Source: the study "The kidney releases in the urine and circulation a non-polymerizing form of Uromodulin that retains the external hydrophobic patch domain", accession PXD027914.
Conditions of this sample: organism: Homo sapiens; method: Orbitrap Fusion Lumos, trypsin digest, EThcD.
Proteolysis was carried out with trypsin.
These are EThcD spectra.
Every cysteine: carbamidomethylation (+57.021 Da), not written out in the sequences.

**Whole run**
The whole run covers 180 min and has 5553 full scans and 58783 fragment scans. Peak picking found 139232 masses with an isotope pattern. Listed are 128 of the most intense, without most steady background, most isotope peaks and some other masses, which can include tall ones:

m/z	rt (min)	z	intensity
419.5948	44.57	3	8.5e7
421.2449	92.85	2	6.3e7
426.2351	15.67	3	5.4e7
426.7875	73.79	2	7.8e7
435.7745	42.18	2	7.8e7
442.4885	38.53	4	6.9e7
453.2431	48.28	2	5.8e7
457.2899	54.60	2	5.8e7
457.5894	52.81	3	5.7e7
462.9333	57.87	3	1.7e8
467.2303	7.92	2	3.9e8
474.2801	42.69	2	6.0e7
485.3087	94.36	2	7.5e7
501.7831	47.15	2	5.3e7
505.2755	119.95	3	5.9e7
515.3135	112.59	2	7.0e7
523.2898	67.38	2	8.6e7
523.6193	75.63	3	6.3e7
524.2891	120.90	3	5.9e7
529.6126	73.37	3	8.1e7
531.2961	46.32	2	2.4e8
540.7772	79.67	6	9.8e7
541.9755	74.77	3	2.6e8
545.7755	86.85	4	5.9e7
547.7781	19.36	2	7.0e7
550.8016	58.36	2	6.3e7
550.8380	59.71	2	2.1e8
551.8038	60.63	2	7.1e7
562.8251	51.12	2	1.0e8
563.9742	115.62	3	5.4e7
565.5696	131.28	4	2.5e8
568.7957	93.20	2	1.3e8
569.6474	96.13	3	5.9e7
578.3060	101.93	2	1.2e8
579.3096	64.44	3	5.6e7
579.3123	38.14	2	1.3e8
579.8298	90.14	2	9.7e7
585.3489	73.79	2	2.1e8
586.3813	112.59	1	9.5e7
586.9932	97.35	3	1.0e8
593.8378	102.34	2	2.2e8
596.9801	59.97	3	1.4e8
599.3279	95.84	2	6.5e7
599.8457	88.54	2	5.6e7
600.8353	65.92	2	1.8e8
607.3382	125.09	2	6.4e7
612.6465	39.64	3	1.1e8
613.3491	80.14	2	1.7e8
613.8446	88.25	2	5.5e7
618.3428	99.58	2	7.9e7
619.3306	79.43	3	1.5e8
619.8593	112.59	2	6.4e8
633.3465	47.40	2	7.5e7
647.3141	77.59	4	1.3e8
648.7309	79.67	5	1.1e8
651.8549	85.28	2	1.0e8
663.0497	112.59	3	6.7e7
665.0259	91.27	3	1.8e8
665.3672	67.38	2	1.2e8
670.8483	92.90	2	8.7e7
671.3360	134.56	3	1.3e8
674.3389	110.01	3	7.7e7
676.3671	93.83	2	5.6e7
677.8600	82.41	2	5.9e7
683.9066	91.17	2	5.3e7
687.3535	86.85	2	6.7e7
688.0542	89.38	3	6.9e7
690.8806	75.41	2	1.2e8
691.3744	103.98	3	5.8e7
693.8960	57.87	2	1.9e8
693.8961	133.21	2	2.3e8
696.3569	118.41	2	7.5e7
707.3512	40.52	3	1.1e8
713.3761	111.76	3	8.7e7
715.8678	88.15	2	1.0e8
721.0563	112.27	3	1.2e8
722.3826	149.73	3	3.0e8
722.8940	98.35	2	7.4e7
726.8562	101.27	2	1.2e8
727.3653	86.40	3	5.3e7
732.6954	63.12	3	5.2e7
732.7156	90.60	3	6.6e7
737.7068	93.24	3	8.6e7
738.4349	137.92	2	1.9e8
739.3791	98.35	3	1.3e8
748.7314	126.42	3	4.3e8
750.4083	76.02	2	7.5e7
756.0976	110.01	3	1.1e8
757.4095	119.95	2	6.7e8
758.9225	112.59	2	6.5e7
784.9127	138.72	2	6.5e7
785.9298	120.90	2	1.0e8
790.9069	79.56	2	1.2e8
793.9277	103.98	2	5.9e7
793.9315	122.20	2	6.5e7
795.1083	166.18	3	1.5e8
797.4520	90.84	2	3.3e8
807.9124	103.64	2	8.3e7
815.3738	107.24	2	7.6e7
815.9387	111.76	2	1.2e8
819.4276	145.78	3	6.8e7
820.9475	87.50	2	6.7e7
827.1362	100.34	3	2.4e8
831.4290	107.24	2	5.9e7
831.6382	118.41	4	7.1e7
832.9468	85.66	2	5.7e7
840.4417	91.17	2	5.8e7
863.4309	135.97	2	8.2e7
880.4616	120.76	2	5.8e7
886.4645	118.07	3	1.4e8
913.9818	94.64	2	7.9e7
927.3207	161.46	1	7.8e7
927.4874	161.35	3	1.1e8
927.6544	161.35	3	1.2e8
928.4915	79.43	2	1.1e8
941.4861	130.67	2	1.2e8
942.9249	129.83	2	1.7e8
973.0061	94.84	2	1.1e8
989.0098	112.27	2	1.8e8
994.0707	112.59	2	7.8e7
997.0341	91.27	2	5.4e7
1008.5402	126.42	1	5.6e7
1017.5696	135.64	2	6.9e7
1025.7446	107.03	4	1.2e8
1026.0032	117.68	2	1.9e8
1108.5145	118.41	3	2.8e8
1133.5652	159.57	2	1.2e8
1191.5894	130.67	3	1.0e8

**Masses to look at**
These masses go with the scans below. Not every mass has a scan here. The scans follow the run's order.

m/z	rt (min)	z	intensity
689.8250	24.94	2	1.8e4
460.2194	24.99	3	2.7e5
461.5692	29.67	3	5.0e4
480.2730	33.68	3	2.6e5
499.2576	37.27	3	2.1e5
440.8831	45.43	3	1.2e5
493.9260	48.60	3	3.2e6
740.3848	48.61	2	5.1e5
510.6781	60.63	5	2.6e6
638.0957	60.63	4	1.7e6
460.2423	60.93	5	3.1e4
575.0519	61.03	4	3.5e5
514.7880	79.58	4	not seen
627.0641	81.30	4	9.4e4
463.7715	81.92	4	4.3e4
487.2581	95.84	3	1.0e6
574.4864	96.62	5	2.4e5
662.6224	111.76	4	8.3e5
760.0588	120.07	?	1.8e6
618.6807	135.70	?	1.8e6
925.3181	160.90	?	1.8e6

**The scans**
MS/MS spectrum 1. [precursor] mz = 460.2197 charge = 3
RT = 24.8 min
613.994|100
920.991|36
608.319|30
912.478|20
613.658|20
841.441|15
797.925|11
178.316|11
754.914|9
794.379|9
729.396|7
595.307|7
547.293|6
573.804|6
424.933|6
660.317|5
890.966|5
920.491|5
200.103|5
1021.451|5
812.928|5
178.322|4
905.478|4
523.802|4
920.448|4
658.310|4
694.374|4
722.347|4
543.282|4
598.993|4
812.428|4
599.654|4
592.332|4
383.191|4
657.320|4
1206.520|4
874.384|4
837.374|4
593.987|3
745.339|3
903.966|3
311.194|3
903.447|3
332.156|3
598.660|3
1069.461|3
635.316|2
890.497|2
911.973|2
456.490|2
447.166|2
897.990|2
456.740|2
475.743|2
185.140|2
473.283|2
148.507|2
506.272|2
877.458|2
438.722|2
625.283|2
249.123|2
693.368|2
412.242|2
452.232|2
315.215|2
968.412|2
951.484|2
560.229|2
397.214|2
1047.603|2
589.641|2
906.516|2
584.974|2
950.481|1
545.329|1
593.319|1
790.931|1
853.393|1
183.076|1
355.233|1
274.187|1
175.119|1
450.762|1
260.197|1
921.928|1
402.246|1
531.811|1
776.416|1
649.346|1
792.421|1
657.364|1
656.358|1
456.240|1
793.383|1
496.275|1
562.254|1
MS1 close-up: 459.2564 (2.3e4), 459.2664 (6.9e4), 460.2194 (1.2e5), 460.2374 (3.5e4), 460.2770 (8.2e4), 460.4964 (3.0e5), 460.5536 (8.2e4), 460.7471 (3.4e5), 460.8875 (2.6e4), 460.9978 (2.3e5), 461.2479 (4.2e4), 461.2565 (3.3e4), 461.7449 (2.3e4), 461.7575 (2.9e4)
Shortlist: {"RHTMDSEFDIK": 0.90}
Peaks accounted for: 1021.451 = c8; 658.310 = c5; 722.347 = z6; 543.282 = c4; 1206.520 = z10; 874.384 = c7; 837.374 = z7; 745.339 = c6; 311.194 = c2; 1069.461 = z9; 635.316 = z5; 506.272 = z4; 625.283 = c10^2; 412.242 = c3; 968.412 = z8; 560.229 = b9^2; 853.393 = y7; 260.197 = y2

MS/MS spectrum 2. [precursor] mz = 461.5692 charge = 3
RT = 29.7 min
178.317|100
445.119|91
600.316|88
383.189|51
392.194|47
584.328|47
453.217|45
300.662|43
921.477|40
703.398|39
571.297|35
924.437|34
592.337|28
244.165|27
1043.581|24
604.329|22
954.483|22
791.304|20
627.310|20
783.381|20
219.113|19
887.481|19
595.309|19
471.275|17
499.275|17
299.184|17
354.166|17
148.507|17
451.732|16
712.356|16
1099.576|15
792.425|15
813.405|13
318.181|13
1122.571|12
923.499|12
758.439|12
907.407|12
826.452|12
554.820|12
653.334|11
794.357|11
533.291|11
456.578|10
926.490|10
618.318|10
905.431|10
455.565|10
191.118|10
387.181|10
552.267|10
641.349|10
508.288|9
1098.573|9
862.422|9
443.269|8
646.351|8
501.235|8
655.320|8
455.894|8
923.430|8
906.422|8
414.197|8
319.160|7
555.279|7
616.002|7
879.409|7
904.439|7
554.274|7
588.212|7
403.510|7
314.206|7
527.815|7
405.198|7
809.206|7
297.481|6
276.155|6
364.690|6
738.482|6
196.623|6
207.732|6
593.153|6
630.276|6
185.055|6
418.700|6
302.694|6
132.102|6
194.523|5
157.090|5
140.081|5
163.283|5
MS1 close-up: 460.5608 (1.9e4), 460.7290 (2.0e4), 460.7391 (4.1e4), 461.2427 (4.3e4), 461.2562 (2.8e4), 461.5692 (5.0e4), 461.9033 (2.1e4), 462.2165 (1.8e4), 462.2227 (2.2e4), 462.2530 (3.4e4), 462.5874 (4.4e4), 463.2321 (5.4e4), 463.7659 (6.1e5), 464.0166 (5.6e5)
Shortlist: {"MHTALTQPGAPMK": 0.99}
Peaks accounted for: 600.316 = y6; 383.189 = b7-H2O^2; 392.194 = b7^2; 300.662 = y6^2; 571.297 = c5; 954.483 = c9; 627.310 = c12^2; 783.381 = b7; 712.356 = z7; 1099.576 = z11+H; 813.405 = z8; 1122.571 = c11; 926.490 = z9; 618.318 = z12^2; 455.565 = precursor-H2O^3; 387.181 = c3; 1098.573 = z11; 862.422 = b8-H2O; 655.320 = b6; 455.894 = precursor-NH3^3; 319.160 = b6-H2O^2; 554.274 = b5; 364.690 = y7^2

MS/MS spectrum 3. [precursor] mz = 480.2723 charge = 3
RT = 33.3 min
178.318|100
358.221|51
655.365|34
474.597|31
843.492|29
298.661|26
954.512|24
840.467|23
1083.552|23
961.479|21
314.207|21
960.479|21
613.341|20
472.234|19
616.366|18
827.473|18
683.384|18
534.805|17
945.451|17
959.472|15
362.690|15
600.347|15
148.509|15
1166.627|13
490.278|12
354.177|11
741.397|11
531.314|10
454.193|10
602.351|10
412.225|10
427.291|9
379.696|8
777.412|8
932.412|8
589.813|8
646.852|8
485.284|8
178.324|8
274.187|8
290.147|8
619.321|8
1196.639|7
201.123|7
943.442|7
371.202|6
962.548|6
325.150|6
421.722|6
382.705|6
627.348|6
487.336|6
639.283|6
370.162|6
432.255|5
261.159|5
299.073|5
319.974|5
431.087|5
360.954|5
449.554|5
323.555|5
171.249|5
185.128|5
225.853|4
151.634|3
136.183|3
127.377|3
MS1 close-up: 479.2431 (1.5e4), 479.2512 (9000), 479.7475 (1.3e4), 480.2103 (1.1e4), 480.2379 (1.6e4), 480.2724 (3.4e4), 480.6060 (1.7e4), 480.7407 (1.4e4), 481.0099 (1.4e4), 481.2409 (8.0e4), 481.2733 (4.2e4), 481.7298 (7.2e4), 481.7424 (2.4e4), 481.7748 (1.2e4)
Shortlist: {"GKANPQQVNELLK": 0.99}
Peaks accounted for: 358.221 = y6^2; 655.365 = c12^2; 474.597 = precursor-NH3^3; 843.492 = y7; 298.661 = b6^2; 954.512 = c9; 840.467 = c8; 1083.552 = c10; 613.341 = c6; 616.366 = y5; 827.473 = z7; 683.384 = z12^2; 534.805 = y9^2; 362.690 = b7^2; 600.347 = z5; 1166.627 = z10; 354.177 = b4-NH3; 741.397 = c7; 412.225 = b8^2; 646.852 = b12^2; 485.284 = c5; 274.187 = c3; 290.147 = b6-NH3^2; 1196.639 = c11; 371.202 = b4; 627.348 = y11^2

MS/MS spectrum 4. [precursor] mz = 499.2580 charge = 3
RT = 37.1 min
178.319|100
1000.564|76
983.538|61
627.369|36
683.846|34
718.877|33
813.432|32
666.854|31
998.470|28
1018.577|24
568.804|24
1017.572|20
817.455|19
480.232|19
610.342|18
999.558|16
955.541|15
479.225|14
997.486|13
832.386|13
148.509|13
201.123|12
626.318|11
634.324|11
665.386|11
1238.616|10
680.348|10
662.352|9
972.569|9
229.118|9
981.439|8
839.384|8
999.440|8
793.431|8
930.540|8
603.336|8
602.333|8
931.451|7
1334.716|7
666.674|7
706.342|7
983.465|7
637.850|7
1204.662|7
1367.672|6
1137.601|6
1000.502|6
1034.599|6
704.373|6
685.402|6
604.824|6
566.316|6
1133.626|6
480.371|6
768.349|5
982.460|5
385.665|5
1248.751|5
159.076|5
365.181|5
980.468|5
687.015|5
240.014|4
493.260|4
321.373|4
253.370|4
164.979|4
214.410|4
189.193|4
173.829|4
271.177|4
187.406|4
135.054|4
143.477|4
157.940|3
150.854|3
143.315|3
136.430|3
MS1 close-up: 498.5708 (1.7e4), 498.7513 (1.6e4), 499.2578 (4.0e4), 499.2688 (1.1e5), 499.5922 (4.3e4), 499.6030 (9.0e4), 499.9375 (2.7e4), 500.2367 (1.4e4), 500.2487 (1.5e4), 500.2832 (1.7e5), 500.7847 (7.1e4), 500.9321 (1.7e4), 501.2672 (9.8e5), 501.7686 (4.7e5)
Shortlist: {"LDDQPVM[Oxidation]VIGHQK": 0.98}
Peaks accounted for: 683.846 = c12^2; 813.432 = z7+H; 568.804 = z10^2; 832.386 = c7; 201.123 = a2; 626.318 = z11^2; 634.324 = y11^2; 665.386 = z6; 1238.616 = c11; 229.118 = b2; 931.451 = c8; 1137.601 = z10+H; 566.316 = z5

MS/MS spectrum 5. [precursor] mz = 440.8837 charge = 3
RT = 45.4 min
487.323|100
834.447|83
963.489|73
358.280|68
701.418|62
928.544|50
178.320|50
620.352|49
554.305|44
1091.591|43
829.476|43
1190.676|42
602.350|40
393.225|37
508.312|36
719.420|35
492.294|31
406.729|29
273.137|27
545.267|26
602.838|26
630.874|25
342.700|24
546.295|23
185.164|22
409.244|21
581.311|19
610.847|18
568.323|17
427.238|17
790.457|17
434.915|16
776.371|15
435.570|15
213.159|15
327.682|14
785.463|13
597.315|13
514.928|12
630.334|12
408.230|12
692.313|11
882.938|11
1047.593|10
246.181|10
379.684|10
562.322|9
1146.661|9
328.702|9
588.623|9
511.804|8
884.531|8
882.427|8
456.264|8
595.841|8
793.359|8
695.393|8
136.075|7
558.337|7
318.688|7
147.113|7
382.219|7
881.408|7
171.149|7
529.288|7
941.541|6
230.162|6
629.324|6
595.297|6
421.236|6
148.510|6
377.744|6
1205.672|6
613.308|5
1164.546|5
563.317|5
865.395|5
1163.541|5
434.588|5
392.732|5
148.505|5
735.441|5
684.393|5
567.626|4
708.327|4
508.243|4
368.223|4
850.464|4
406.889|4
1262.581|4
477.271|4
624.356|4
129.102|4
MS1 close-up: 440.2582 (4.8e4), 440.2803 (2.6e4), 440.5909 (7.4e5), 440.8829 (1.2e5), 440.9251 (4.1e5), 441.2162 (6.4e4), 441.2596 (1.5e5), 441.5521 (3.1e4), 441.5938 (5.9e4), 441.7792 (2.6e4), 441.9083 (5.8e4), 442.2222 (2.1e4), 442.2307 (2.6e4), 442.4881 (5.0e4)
Shortlist: no confident match
Part of the spectrum fits: VLKEDVQVYVK (3+, m/z 440.59): 147.113 = y1; 213.159 = b2; 246.181 = y2; 409.244 = y3; 508.312 = y4; 684.393 = b6; 735.441 = y6; 850.464 = y7

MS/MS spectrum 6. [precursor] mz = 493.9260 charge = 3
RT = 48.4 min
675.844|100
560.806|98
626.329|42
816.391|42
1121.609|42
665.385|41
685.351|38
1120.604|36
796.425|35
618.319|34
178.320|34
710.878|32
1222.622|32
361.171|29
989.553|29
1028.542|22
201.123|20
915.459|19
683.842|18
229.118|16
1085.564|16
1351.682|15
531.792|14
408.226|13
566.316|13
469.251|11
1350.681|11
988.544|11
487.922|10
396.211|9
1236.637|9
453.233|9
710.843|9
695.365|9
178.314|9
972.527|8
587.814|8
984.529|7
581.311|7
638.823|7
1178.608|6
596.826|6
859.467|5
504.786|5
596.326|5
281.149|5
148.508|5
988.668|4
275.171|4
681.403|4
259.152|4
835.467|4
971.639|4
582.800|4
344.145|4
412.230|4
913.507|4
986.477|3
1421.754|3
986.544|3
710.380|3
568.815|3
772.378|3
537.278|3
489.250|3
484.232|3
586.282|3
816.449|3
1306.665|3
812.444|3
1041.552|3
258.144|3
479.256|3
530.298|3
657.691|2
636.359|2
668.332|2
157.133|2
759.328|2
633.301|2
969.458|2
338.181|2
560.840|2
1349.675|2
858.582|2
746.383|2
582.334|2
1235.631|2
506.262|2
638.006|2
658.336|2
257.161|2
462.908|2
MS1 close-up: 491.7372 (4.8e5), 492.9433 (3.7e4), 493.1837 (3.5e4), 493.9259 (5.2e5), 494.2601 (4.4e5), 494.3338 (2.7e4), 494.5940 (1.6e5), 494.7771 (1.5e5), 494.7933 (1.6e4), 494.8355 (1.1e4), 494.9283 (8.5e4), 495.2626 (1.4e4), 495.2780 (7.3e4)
Compared with scan 4, this peptide measures about 16.00 Da lighter. The peaks in common include scan 4's b2, z5 and z6. Shifted by that mass, divided by the ion's charge: that scan's c7 to 816.391, c8 to 915.459, c11 to 1222.622, c12^2 to 675.844, y11^2 to 626.329.
Shortlist: {"LDDQPVMVIGHQK": 0.99}
Peaks accounted for: 675.844 = c12^2; 560.806 = z10^2; 626.329 = y11^2; 816.391 = c7; 1121.609 = z10+H; 665.385 = z6; 685.351 = c6; 1120.604 = z10; 796.425 = z7; 618.319 = z11^2; 1222.622 = c11; 361.171 = c3; 1028.542 = c9; 201.123 = a2; 915.459 = c8; 683.842 = y12^2; 229.118 = b2; 1085.564 = c10; 1351.682 = c12 isotope; 566.316 = z5; 469.251 = y4; 1350.681 = c12; 487.922 = precursor-H2O^3; 396.211 = z3; 1236.637 = z11+H; 453.233 = z4; 504.786 = y9^2; 275.171 = y2; 681.403 = y6; 259.152 = z2; 344.145 = b3; 412.230 = y3; 568.815 = y10^2; 586.282 = c5; 812.444 = y7; 258.144 = y2-NH3; 1349.675 = c12-H; 582.334 = y5; 1235.631 = z11; 257.161 = y2-H2O

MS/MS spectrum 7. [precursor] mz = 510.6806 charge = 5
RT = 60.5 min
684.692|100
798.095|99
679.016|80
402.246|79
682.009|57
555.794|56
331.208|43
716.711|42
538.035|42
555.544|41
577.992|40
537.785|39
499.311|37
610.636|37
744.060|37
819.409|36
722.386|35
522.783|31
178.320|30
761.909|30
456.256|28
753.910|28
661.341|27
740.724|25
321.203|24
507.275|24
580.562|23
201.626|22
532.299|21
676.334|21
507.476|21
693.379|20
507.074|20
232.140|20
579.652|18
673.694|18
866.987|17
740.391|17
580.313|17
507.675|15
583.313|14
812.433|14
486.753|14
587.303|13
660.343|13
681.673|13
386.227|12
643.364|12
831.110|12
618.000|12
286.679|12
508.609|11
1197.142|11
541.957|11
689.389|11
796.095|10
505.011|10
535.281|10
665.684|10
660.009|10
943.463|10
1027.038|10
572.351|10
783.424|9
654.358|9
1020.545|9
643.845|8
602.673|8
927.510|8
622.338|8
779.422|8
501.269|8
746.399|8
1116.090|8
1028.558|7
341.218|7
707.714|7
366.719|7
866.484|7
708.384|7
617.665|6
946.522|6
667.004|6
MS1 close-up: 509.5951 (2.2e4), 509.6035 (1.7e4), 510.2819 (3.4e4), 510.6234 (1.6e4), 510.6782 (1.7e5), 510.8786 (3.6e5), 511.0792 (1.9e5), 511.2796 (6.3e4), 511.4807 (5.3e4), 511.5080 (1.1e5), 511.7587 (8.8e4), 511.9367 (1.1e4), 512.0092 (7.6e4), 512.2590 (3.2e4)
Shortlist: {"FRNPETGKPELVHTLNGSGLAVGR": 0.90}
Peaks accounted for: 684.692 = c19^3; 798.095 = c23^3; 679.016 = b19^3; 402.246 = y4; 331.208 = y3; 716.711 = b20^3; 577.992 = z17^3; 499.311 = z5; 744.060 = z22^3; 819.409 = c7; 722.386 = c20^3; 522.783 = c9^2; 753.910 = z15^2; 661.341 = c5; 740.724 = b21^3 isotope; 321.203 = c2; 507.275 = precursor-NH3^5; 201.626 = y4^2; 532.299 = c4; 507.476 = precursor-NH3^5 isotope; 693.379 = c12^2; 507.074 = precursor-H2O^5; 232.140 = y2; 579.652 = c15^3; 673.694 = z20^3; 740.391 = b21^3; 507.675 = precursor-NH3^5 2nd isotope; 583.313 = z12^2; 812.433 = c14^2; 587.303 = c10^2; 660.343 = b18^3 isotope; 386.227 = z4; 643.364 = z7; 618.000 = c16^3 isotope; 286.679 = y6^2; 541.957 = c14^3; 689.389 = z14^2; 796.095 = z23^3; 665.684 = c18^3; 660.009 = b18^3; 572.351 = y6; 643.845 = c11^2; 927.510 = z10; 1028.558 = z11; 341.218 = internal GLAV; 866.484 = z17^2; 617.665 = c16^3

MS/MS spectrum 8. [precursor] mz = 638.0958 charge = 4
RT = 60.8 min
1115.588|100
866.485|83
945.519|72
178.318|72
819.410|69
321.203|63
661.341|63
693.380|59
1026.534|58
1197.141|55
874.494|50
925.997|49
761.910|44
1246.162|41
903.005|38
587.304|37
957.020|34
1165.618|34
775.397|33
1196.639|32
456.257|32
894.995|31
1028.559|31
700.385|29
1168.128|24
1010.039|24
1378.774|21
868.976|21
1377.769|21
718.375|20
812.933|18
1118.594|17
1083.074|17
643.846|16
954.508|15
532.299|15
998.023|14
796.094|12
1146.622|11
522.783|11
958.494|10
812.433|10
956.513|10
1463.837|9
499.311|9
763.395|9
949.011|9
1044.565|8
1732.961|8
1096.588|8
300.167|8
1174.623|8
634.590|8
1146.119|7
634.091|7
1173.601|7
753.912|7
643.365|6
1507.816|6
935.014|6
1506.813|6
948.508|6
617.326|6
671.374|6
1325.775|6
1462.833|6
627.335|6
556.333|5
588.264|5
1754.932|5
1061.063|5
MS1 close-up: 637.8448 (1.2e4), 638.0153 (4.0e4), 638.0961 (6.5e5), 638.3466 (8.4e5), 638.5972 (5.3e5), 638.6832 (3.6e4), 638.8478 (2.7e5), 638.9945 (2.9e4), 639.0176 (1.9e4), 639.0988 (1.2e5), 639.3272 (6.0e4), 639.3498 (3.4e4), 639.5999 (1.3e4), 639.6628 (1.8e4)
Same neutral mass as scan 7, in a different charge state and at about the same time. Shared peaks include scan 7's c12^2, c14^2, z5, z7, z11, z15^2, z17^2 and z23^3.
Shortlist: {"FRNPETGKPELVHTLNGSGLAVGR": 0.99}
Peaks accounted for: 1115.588 = z22^2; 866.485 = z17^2; 945.519 = z19^2; 819.410 = c7; 321.203 = c2; 661.341 = c5; 693.380 = c12^2; 1026.534 = c19^2; 1197.141 = c23^2 isotope; 874.494 = y17^2; 925.997 = c16^2; 903.005 = y18^2; 587.304 = c10^2; 1165.618 = z12; 1196.639 = c23^2; 894.995 = z18^2; 1028.559 = z11; 700.385 = z8; 1168.128 = c22^2; 1010.039 = z20^2; 1378.774 = z14+H; 868.976 = c15^2; 1377.769 = z14; 812.933 = c14^2 isotope; 1118.594 = c21^2; 1083.074 = c20^2; 643.846 = c11^2; 954.508 = c17^2; 532.299 = c4; 998.023 = c18^2; 796.094 = z23^3; 522.783 = c9^2; 812.433 = c14^2; 499.311 = z5; 1732.961 = z17+H; 1173.601 = c10; 753.912 = z15^2; 643.365 = z7; 1507.816 = z15+H; 1506.813 = z15; 556.333 = z6

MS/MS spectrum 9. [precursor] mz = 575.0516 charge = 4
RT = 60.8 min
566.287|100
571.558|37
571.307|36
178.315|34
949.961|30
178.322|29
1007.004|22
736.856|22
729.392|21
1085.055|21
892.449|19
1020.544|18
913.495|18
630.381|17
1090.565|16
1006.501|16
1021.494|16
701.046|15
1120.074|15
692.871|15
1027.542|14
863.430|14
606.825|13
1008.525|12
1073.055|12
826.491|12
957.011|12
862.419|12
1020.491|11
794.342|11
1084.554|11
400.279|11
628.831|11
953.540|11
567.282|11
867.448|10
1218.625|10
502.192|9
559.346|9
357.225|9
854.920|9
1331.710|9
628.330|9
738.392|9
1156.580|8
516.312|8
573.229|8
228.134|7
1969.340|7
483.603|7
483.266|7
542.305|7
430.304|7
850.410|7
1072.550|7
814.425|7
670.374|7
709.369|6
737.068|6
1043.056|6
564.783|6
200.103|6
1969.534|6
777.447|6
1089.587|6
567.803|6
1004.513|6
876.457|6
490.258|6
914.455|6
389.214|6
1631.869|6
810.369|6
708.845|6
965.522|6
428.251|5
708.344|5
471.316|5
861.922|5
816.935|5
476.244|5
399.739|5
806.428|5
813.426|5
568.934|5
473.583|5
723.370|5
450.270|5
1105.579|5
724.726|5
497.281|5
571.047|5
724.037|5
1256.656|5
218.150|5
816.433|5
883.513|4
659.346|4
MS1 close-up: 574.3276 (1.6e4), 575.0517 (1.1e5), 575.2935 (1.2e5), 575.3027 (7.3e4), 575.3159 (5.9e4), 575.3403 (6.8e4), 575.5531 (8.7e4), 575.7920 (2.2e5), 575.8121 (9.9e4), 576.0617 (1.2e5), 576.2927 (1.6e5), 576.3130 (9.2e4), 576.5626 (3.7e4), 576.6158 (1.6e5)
Shortlist: {"HNPLSHPGGLEVCGTPIDLRK": 0.99}
Peaks accounted for: 571.307 = y10-NH3^2; 949.961 = c18^2; 1007.004 = c19^2 isotope; 736.856 = c14^2; 729.392 = y13^2; 1085.055 = c20^2 isotope; 892.449 = c17^2; 1006.501 = c19^2; 692.871 = z12^2; 1027.542 = c10; 1073.055 = z20^2 isotope; 826.491 = z7; 1084.554 = c20^2; 400.279 = z3; 628.831 = c12^2 isotope; 628.330 = c12^2; 1156.580 = c11; 516.312 = z4+H; 228.134 = internal GGL; 1072.550 = z20^2; 914.455 = c9; 708.845 = c13^2 isotope; 708.344 = c13^2; 806.428 = y15^2; 723.370 = c20^3; 450.270 = y8^2; 883.513 = z8

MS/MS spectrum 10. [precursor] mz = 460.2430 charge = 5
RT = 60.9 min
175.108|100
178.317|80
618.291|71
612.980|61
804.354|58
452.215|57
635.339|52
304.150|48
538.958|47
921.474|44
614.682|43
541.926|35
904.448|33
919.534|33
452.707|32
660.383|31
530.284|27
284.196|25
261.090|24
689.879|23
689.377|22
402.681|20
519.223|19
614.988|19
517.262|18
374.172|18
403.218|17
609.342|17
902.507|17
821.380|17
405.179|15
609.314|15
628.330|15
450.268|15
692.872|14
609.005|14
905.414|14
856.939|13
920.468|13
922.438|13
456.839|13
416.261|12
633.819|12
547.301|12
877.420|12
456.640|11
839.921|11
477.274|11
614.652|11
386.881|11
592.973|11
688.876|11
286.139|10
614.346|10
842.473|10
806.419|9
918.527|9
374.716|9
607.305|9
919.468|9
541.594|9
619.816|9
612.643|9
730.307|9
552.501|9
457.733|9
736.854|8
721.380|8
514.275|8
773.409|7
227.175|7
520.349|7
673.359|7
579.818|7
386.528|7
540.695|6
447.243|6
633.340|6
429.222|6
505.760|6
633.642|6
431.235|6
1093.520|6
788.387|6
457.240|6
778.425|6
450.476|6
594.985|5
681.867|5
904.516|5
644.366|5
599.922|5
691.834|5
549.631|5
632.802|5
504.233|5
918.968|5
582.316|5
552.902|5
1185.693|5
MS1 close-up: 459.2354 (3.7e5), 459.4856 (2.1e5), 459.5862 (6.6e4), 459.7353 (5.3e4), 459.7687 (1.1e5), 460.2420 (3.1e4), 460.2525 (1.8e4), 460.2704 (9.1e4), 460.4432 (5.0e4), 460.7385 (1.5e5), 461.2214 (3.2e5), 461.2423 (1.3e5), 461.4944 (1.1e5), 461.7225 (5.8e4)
The same neutral mass as scan 9, at another charge and at about the same time. The peaks in common include that scan's c12^2, c14^2, y8^2 and z12^2.
Shortlist: {"HNPLSHPGGLEVCGTPIDLRK": 0.90}
Peaks accounted for: 635.339 = y11-H2O^2; 530.284 = y9^2; 628.330 = c12^2; 450.268 = y8^2; 692.872 = z12^2; 456.839 = precursor-NH3^5; 456.640 = precursor-H2O^5; 386.881 = y10^3; 619.816 = b12^2; 457.733 = c9^2; 736.854 = c14^2; 721.380 = z13^2; 514.275 = c10^2; 579.818 = y10^2; 429.222 = c8^2; 505.760 = b10^2; 633.642 = c18^3

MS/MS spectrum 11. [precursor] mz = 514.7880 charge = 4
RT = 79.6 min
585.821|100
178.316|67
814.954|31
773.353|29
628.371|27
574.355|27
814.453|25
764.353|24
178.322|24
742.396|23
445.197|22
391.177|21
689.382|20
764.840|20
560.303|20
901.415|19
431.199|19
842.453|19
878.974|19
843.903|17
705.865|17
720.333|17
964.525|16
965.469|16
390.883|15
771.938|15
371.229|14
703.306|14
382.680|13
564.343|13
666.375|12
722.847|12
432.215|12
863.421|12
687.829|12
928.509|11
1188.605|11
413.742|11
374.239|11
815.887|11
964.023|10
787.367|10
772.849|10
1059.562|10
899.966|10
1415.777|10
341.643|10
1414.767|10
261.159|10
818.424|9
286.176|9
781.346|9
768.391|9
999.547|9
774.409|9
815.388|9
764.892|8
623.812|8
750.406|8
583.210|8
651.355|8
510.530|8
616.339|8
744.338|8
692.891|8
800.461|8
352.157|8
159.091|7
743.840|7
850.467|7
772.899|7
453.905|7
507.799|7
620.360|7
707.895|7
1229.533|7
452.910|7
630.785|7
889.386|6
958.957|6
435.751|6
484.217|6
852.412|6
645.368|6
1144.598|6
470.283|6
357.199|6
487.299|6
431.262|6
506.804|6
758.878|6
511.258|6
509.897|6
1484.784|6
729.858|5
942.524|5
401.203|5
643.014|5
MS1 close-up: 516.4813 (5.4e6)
Shortlist: {"IKDLSDEQIELLRGEVAK": 0.99}
Peaks accounted for: 814.954 = c14^2 isotope; 628.371 = y11^2; 574.355 = c5; 814.453 = c14^2; 742.396 = z13^2; 689.382 = c6; 842.453 = z15^2; 878.974 = c15^2; 964.525 = c17^2 isotope; 564.343 = y10^2; 928.509 = c16^2; 1188.605 = c10; 374.239 = c3; 964.023 = c17^2; 1059.562 = c9; 899.966 = z16^2; 1415.777 = c12 isotope; 1414.767 = c12; 818.424 = c7; 750.406 = y13^2; 651.355 = c11^2; 510.530 = precursor-NH3^4; 692.891 = y12^2; 850.467 = y15^2; 507.799 = y9^2; 620.360 = z11^2; 707.895 = c12^2; 1484.784 = z13+H; 401.203 = b7^2; 643.014 = c17^3

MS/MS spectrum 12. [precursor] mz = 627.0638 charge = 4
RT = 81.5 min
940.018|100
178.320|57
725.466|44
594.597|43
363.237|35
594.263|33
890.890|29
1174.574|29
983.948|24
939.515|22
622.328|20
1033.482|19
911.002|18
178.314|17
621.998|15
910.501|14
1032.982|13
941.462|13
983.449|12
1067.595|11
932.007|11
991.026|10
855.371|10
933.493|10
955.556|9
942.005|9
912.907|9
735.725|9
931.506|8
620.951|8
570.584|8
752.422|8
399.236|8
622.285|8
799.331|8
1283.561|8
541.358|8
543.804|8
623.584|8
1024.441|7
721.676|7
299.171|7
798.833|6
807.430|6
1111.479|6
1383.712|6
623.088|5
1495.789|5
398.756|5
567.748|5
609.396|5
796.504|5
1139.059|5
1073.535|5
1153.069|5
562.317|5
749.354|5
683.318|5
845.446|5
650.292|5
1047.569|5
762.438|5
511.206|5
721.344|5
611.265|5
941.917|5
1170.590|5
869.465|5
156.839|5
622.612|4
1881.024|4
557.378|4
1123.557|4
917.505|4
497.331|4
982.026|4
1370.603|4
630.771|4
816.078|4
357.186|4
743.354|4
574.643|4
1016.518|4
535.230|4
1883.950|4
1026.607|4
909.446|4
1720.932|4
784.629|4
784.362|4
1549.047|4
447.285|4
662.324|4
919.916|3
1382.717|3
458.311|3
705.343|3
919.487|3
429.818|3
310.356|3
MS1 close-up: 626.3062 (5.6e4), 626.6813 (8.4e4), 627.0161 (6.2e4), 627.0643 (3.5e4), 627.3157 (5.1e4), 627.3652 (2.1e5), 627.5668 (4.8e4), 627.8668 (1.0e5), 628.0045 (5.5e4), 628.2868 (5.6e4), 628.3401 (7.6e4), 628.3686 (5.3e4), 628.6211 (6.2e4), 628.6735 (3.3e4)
Shortlist: {"MNVDLHCHSTASDGALAPAVLVAR": 0.90}
Peaks accounted for: 725.466 = y7; 594.597 = b17^3 isotope; 363.237 = y7^2; 594.263 = b17^3; 890.890 = b17^2; 1174.574 = c23^2; 983.948 = c19^2 isotope; 1033.482 = c20^2 isotope; 1032.982 = c20^2; 983.449 = c19^2; 855.371 = b16^2; 570.584 = b16^3; 799.331 = b15^2 isotope; 1283.561 = c11; 541.358 = z5; 1024.441 = c8; 798.833 = b15^2; 1111.479 = c9; 398.756 = y8^2; 796.504 = y8; 1139.059 = c22^2; 683.318 = b20^3; 650.292 = b19^3; 557.378 = y5; 1370.603 = c12; 447.285 = z9^2; 458.311 = y4

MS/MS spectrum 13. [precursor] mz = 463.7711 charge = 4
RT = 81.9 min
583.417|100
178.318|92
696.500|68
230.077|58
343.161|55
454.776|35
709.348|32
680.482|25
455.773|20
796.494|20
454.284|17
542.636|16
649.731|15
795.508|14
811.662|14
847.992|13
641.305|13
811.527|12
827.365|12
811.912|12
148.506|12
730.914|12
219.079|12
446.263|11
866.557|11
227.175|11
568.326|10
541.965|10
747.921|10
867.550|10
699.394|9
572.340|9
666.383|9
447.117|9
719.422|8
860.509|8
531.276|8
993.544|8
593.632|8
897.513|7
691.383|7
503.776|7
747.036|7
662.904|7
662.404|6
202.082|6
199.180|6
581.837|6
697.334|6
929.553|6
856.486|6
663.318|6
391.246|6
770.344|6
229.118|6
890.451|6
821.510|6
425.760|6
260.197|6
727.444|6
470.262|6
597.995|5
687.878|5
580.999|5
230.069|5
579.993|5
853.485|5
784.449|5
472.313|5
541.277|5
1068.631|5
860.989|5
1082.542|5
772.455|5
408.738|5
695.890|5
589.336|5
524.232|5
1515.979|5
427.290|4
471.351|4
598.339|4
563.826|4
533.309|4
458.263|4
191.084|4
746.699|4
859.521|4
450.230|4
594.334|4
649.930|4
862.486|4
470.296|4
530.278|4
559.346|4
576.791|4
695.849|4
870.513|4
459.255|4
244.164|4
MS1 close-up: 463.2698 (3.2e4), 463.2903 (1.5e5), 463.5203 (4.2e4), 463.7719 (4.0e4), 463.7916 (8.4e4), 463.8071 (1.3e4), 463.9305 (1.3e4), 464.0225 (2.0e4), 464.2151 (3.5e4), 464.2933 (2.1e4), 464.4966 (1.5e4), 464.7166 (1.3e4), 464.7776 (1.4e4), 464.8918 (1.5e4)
Shortlist: {"LLDLSAPDIIVRNEKR": 0.90}
Peaks accounted for: 542.636 = y14^3; 847.992 = c15^2; 227.175 = b2; 747.921 = z13^2; 699.394 = y12^2; 719.422 = c13^2; 897.513 = y7-NH3; 691.383 = z12^2; 662.904 = c12^2 isotope; 662.404 = c12^2; 199.180 = a2; 727.444 = c7; 784.449 = y6-NH3; 472.313 = c4; 1068.631 = c10; 860.989 = y15-H2O^2; 563.826 = z9^2; 530.278 = z4; 559.346 = c5
Another precursor seems to contribute: NDLPLLLK (2+, m/z 463.29): 230.077 = b2; 260.197 = y2; 343.161 = b3; 583.417 = y5; 666.383 = b6; 696.500 = y6; 811.527 = y7

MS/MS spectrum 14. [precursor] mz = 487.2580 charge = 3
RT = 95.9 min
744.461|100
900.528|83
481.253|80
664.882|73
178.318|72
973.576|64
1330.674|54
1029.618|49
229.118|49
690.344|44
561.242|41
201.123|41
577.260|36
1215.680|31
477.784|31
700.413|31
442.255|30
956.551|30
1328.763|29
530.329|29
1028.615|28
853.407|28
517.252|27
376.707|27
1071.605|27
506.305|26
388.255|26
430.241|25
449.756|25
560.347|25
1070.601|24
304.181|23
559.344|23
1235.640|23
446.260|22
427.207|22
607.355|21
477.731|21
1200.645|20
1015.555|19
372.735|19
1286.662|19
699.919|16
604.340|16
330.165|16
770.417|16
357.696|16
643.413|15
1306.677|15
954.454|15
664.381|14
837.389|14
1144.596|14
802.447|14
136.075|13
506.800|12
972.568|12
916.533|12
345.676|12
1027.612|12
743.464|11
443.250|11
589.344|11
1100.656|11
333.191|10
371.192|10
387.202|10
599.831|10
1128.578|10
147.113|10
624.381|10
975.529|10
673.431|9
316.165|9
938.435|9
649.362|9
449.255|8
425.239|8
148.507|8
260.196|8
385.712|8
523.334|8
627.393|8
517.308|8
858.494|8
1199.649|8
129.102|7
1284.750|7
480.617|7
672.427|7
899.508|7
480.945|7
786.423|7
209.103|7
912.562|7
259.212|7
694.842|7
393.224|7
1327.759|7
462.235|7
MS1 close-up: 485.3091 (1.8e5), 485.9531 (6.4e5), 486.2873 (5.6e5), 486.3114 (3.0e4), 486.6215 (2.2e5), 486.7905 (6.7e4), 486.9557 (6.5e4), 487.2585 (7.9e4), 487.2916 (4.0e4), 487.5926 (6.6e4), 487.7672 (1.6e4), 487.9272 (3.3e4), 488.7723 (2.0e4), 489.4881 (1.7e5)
Shortlist: {"HAAILTYIDEWK": 0.99}
Peaks accounted for: 900.528 = c8; 481.253 = precursor-H2O^3; 1330.674 = c11; 690.344 = y5; 561.242 = z4; 577.260 = y4; 442.255 = b8^2; 853.407 = y6; 376.707 = b7-H2O^2; 506.305 = b5; 304.181 = b6^2; 1235.640 = z10; 427.207 = y6^2; 607.355 = b6; 477.731 = y7^2; 1015.555 = c9; 770.417 = b7; 1306.677 = z11; 954.454 = y7; 837.389 = z6; 1144.596 = c10; 136.075 = Y immonium; 345.676 = y5^2; 589.344 = b6-H2O; 333.191 = y2; 147.113 = y1; 624.381 = c6; 316.165 = y2-NH3; 938.435 = z7; 385.712 = b7^2; 523.334 = c5; 129.102 = y1-H2O; 209.103 = b2; 393.224 = b4; 462.235 = y3
Another precursor seems to contribute: LKENVEALIADLK (3+, m/z 485.95): 260.196 = y2; 446.260 = y4; 559.344 = y5; 672.427 = y6; 743.464 = y7

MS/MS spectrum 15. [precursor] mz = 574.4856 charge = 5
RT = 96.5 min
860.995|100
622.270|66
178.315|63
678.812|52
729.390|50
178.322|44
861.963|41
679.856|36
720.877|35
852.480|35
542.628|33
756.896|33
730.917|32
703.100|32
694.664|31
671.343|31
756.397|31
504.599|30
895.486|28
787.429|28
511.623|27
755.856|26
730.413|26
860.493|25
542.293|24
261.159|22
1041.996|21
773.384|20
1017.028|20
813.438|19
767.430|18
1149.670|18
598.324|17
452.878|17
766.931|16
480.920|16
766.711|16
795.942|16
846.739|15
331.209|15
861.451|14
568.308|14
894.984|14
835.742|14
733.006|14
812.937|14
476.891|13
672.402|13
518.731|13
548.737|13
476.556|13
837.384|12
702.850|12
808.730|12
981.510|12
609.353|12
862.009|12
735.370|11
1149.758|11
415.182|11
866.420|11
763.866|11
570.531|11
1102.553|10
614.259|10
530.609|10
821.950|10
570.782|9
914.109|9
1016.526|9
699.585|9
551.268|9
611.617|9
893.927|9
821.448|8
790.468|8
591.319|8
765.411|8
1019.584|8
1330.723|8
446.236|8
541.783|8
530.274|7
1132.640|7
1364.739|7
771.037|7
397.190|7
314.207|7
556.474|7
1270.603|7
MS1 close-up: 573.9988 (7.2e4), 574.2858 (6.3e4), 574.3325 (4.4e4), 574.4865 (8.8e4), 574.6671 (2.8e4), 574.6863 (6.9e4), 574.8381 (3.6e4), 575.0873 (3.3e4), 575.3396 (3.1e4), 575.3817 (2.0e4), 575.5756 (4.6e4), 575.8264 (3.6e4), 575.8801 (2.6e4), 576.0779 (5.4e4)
Shortlist: {"ANKDLLDHGTLYVAIFDAGDGNADHPK picked at isotope +1": 0.85, "ANKDLLDHGTLYVAIFDAGNGDADHPK picked at isotope +1": 0.05}
Peaks accounted for, taking the likeliest candidate: 622.270 = y12^2; 678.812 = y13^2; 729.390 = c13^2; 679.856 = c12^2; 720.877 = b13^2; 756.896 = b14^2 isotope; 694.664 = z20^3; 671.343 = b12^2; 756.397 = b14^2; 504.599 = b14^3; 895.486 = c16^2 isotope; 787.429 = c7; 755.856 = z15^2; 542.293 = b5; 261.159 = internal IF; 773.384 = c22^3; 1017.028 = c19^2 isotope; 813.438 = b15^2 isotope; 598.324 = c11^2; 452.878 = y13^3; 480.920 = b13^3; 846.739 = z24^3; 331.209 = c3; 894.984 = c16^2; 733.006 = z21^3; 812.937 = b15^2; 476.891 = y14^3 isotope; 672.402 = c6; 548.737 = y11^2; 476.556 = y14^3; 837.384 = z16^2; 981.510 = c9; 735.370 = c21^3; 415.182 = y12^3; 763.866 = y15^2; 1102.553 = c21^2; 614.259 = z12^2; 821.950 = c15^2 isotope; 1016.526 = c19^2; 551.268 = z5; 893.927 = z17^2; 821.448 = c15^2; 591.319 = b16^3; 446.236 = c4; 541.783 = c10^2

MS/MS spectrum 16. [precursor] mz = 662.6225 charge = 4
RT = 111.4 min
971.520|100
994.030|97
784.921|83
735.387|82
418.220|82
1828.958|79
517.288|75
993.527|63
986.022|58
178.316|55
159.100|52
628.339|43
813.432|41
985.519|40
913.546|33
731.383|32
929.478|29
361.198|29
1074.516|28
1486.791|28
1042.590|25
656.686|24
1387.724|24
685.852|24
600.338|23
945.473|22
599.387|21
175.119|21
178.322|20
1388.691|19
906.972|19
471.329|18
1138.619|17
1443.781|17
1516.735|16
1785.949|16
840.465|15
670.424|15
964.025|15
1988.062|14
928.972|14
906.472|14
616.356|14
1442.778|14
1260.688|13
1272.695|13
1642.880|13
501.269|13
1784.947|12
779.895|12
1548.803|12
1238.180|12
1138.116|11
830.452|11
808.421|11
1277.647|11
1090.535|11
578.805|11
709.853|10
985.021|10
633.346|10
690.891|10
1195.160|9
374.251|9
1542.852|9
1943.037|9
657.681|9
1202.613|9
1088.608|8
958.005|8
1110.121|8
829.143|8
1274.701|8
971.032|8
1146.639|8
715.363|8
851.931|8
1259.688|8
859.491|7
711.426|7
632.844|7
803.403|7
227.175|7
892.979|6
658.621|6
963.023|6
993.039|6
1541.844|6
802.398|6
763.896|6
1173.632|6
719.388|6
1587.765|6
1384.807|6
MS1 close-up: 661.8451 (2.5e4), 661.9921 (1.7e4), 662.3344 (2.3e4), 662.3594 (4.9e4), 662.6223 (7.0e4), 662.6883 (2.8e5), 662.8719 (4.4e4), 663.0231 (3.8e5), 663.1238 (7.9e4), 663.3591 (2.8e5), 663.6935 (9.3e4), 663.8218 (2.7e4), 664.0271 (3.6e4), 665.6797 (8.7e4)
Shortlist: {"RSLDIPMVILGTAHPVKFPEAVEK": 0.70, "RSLDLPMVILGTAHPVKFPEAVEK": 0.20}
Peaks accounted for, taking the likeliest candidate: 813.432 = b7; 1042.590 = c9; 1138.619 = z21^2 isotope; 1238.180 = z23^2; 1138.116 = z21^2; 830.452 = c7; 633.346 = z11^2 isotope; 1195.160 = c22^2; 374.251 = c3; 1088.608 = y20^2; 1110.121 = c20^2; 1259.688 = c23^2; 859.491 = c16^2; 632.844 = z11^2; 803.403 = z7; 802.398 = y7-NH3; 1384.807 = c13
Another precursor seems to contribute: IIGVAQADKEMVDVVGWR (3+, m/z 662.69): 175.119 = y1; 227.175 = b2; 361.198 = y2; 418.220 = y3; 517.288 = y4; 616.356 = y5; 731.383 = y6; 1090.535 = y9

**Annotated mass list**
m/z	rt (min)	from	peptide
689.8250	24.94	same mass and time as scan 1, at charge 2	RHTMDSEFDIK
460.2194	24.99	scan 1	RHTMDSEFDIK
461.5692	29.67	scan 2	MHTALTQPGAPMK
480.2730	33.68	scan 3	GKANPQQVNELLK
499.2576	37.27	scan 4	LDDQPVM[Oxidation]VIGHQK
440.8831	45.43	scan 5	no label
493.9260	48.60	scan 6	LDDQPVMVIGHQK
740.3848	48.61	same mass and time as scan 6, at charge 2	LDDQPVMVIGHQK
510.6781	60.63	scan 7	FRNPETGKPELVHTLNGSGLAVGR
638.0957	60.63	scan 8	FRNPETGKPELVHTLNGSGLAVGR
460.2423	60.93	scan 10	HNPLSHPGGLEVCGTPIDLRK
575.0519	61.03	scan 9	HNPLSHPGGLEVCGTPIDLRK
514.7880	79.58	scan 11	IKDLSDEQIELLRGEVAK
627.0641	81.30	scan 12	MNVDLHCHSTASDGALAPAVLVAR
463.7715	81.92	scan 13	LLDLSAPDIIVRNEKR
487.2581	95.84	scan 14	HAAILTYIDEWK
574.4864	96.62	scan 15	ANKDLLDHGTLYVAIFDAGDGNADHPK picked at isotope +1
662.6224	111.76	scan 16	RSLDIPMVILGTAHPVKFPEAVEK (I or L uncertain)
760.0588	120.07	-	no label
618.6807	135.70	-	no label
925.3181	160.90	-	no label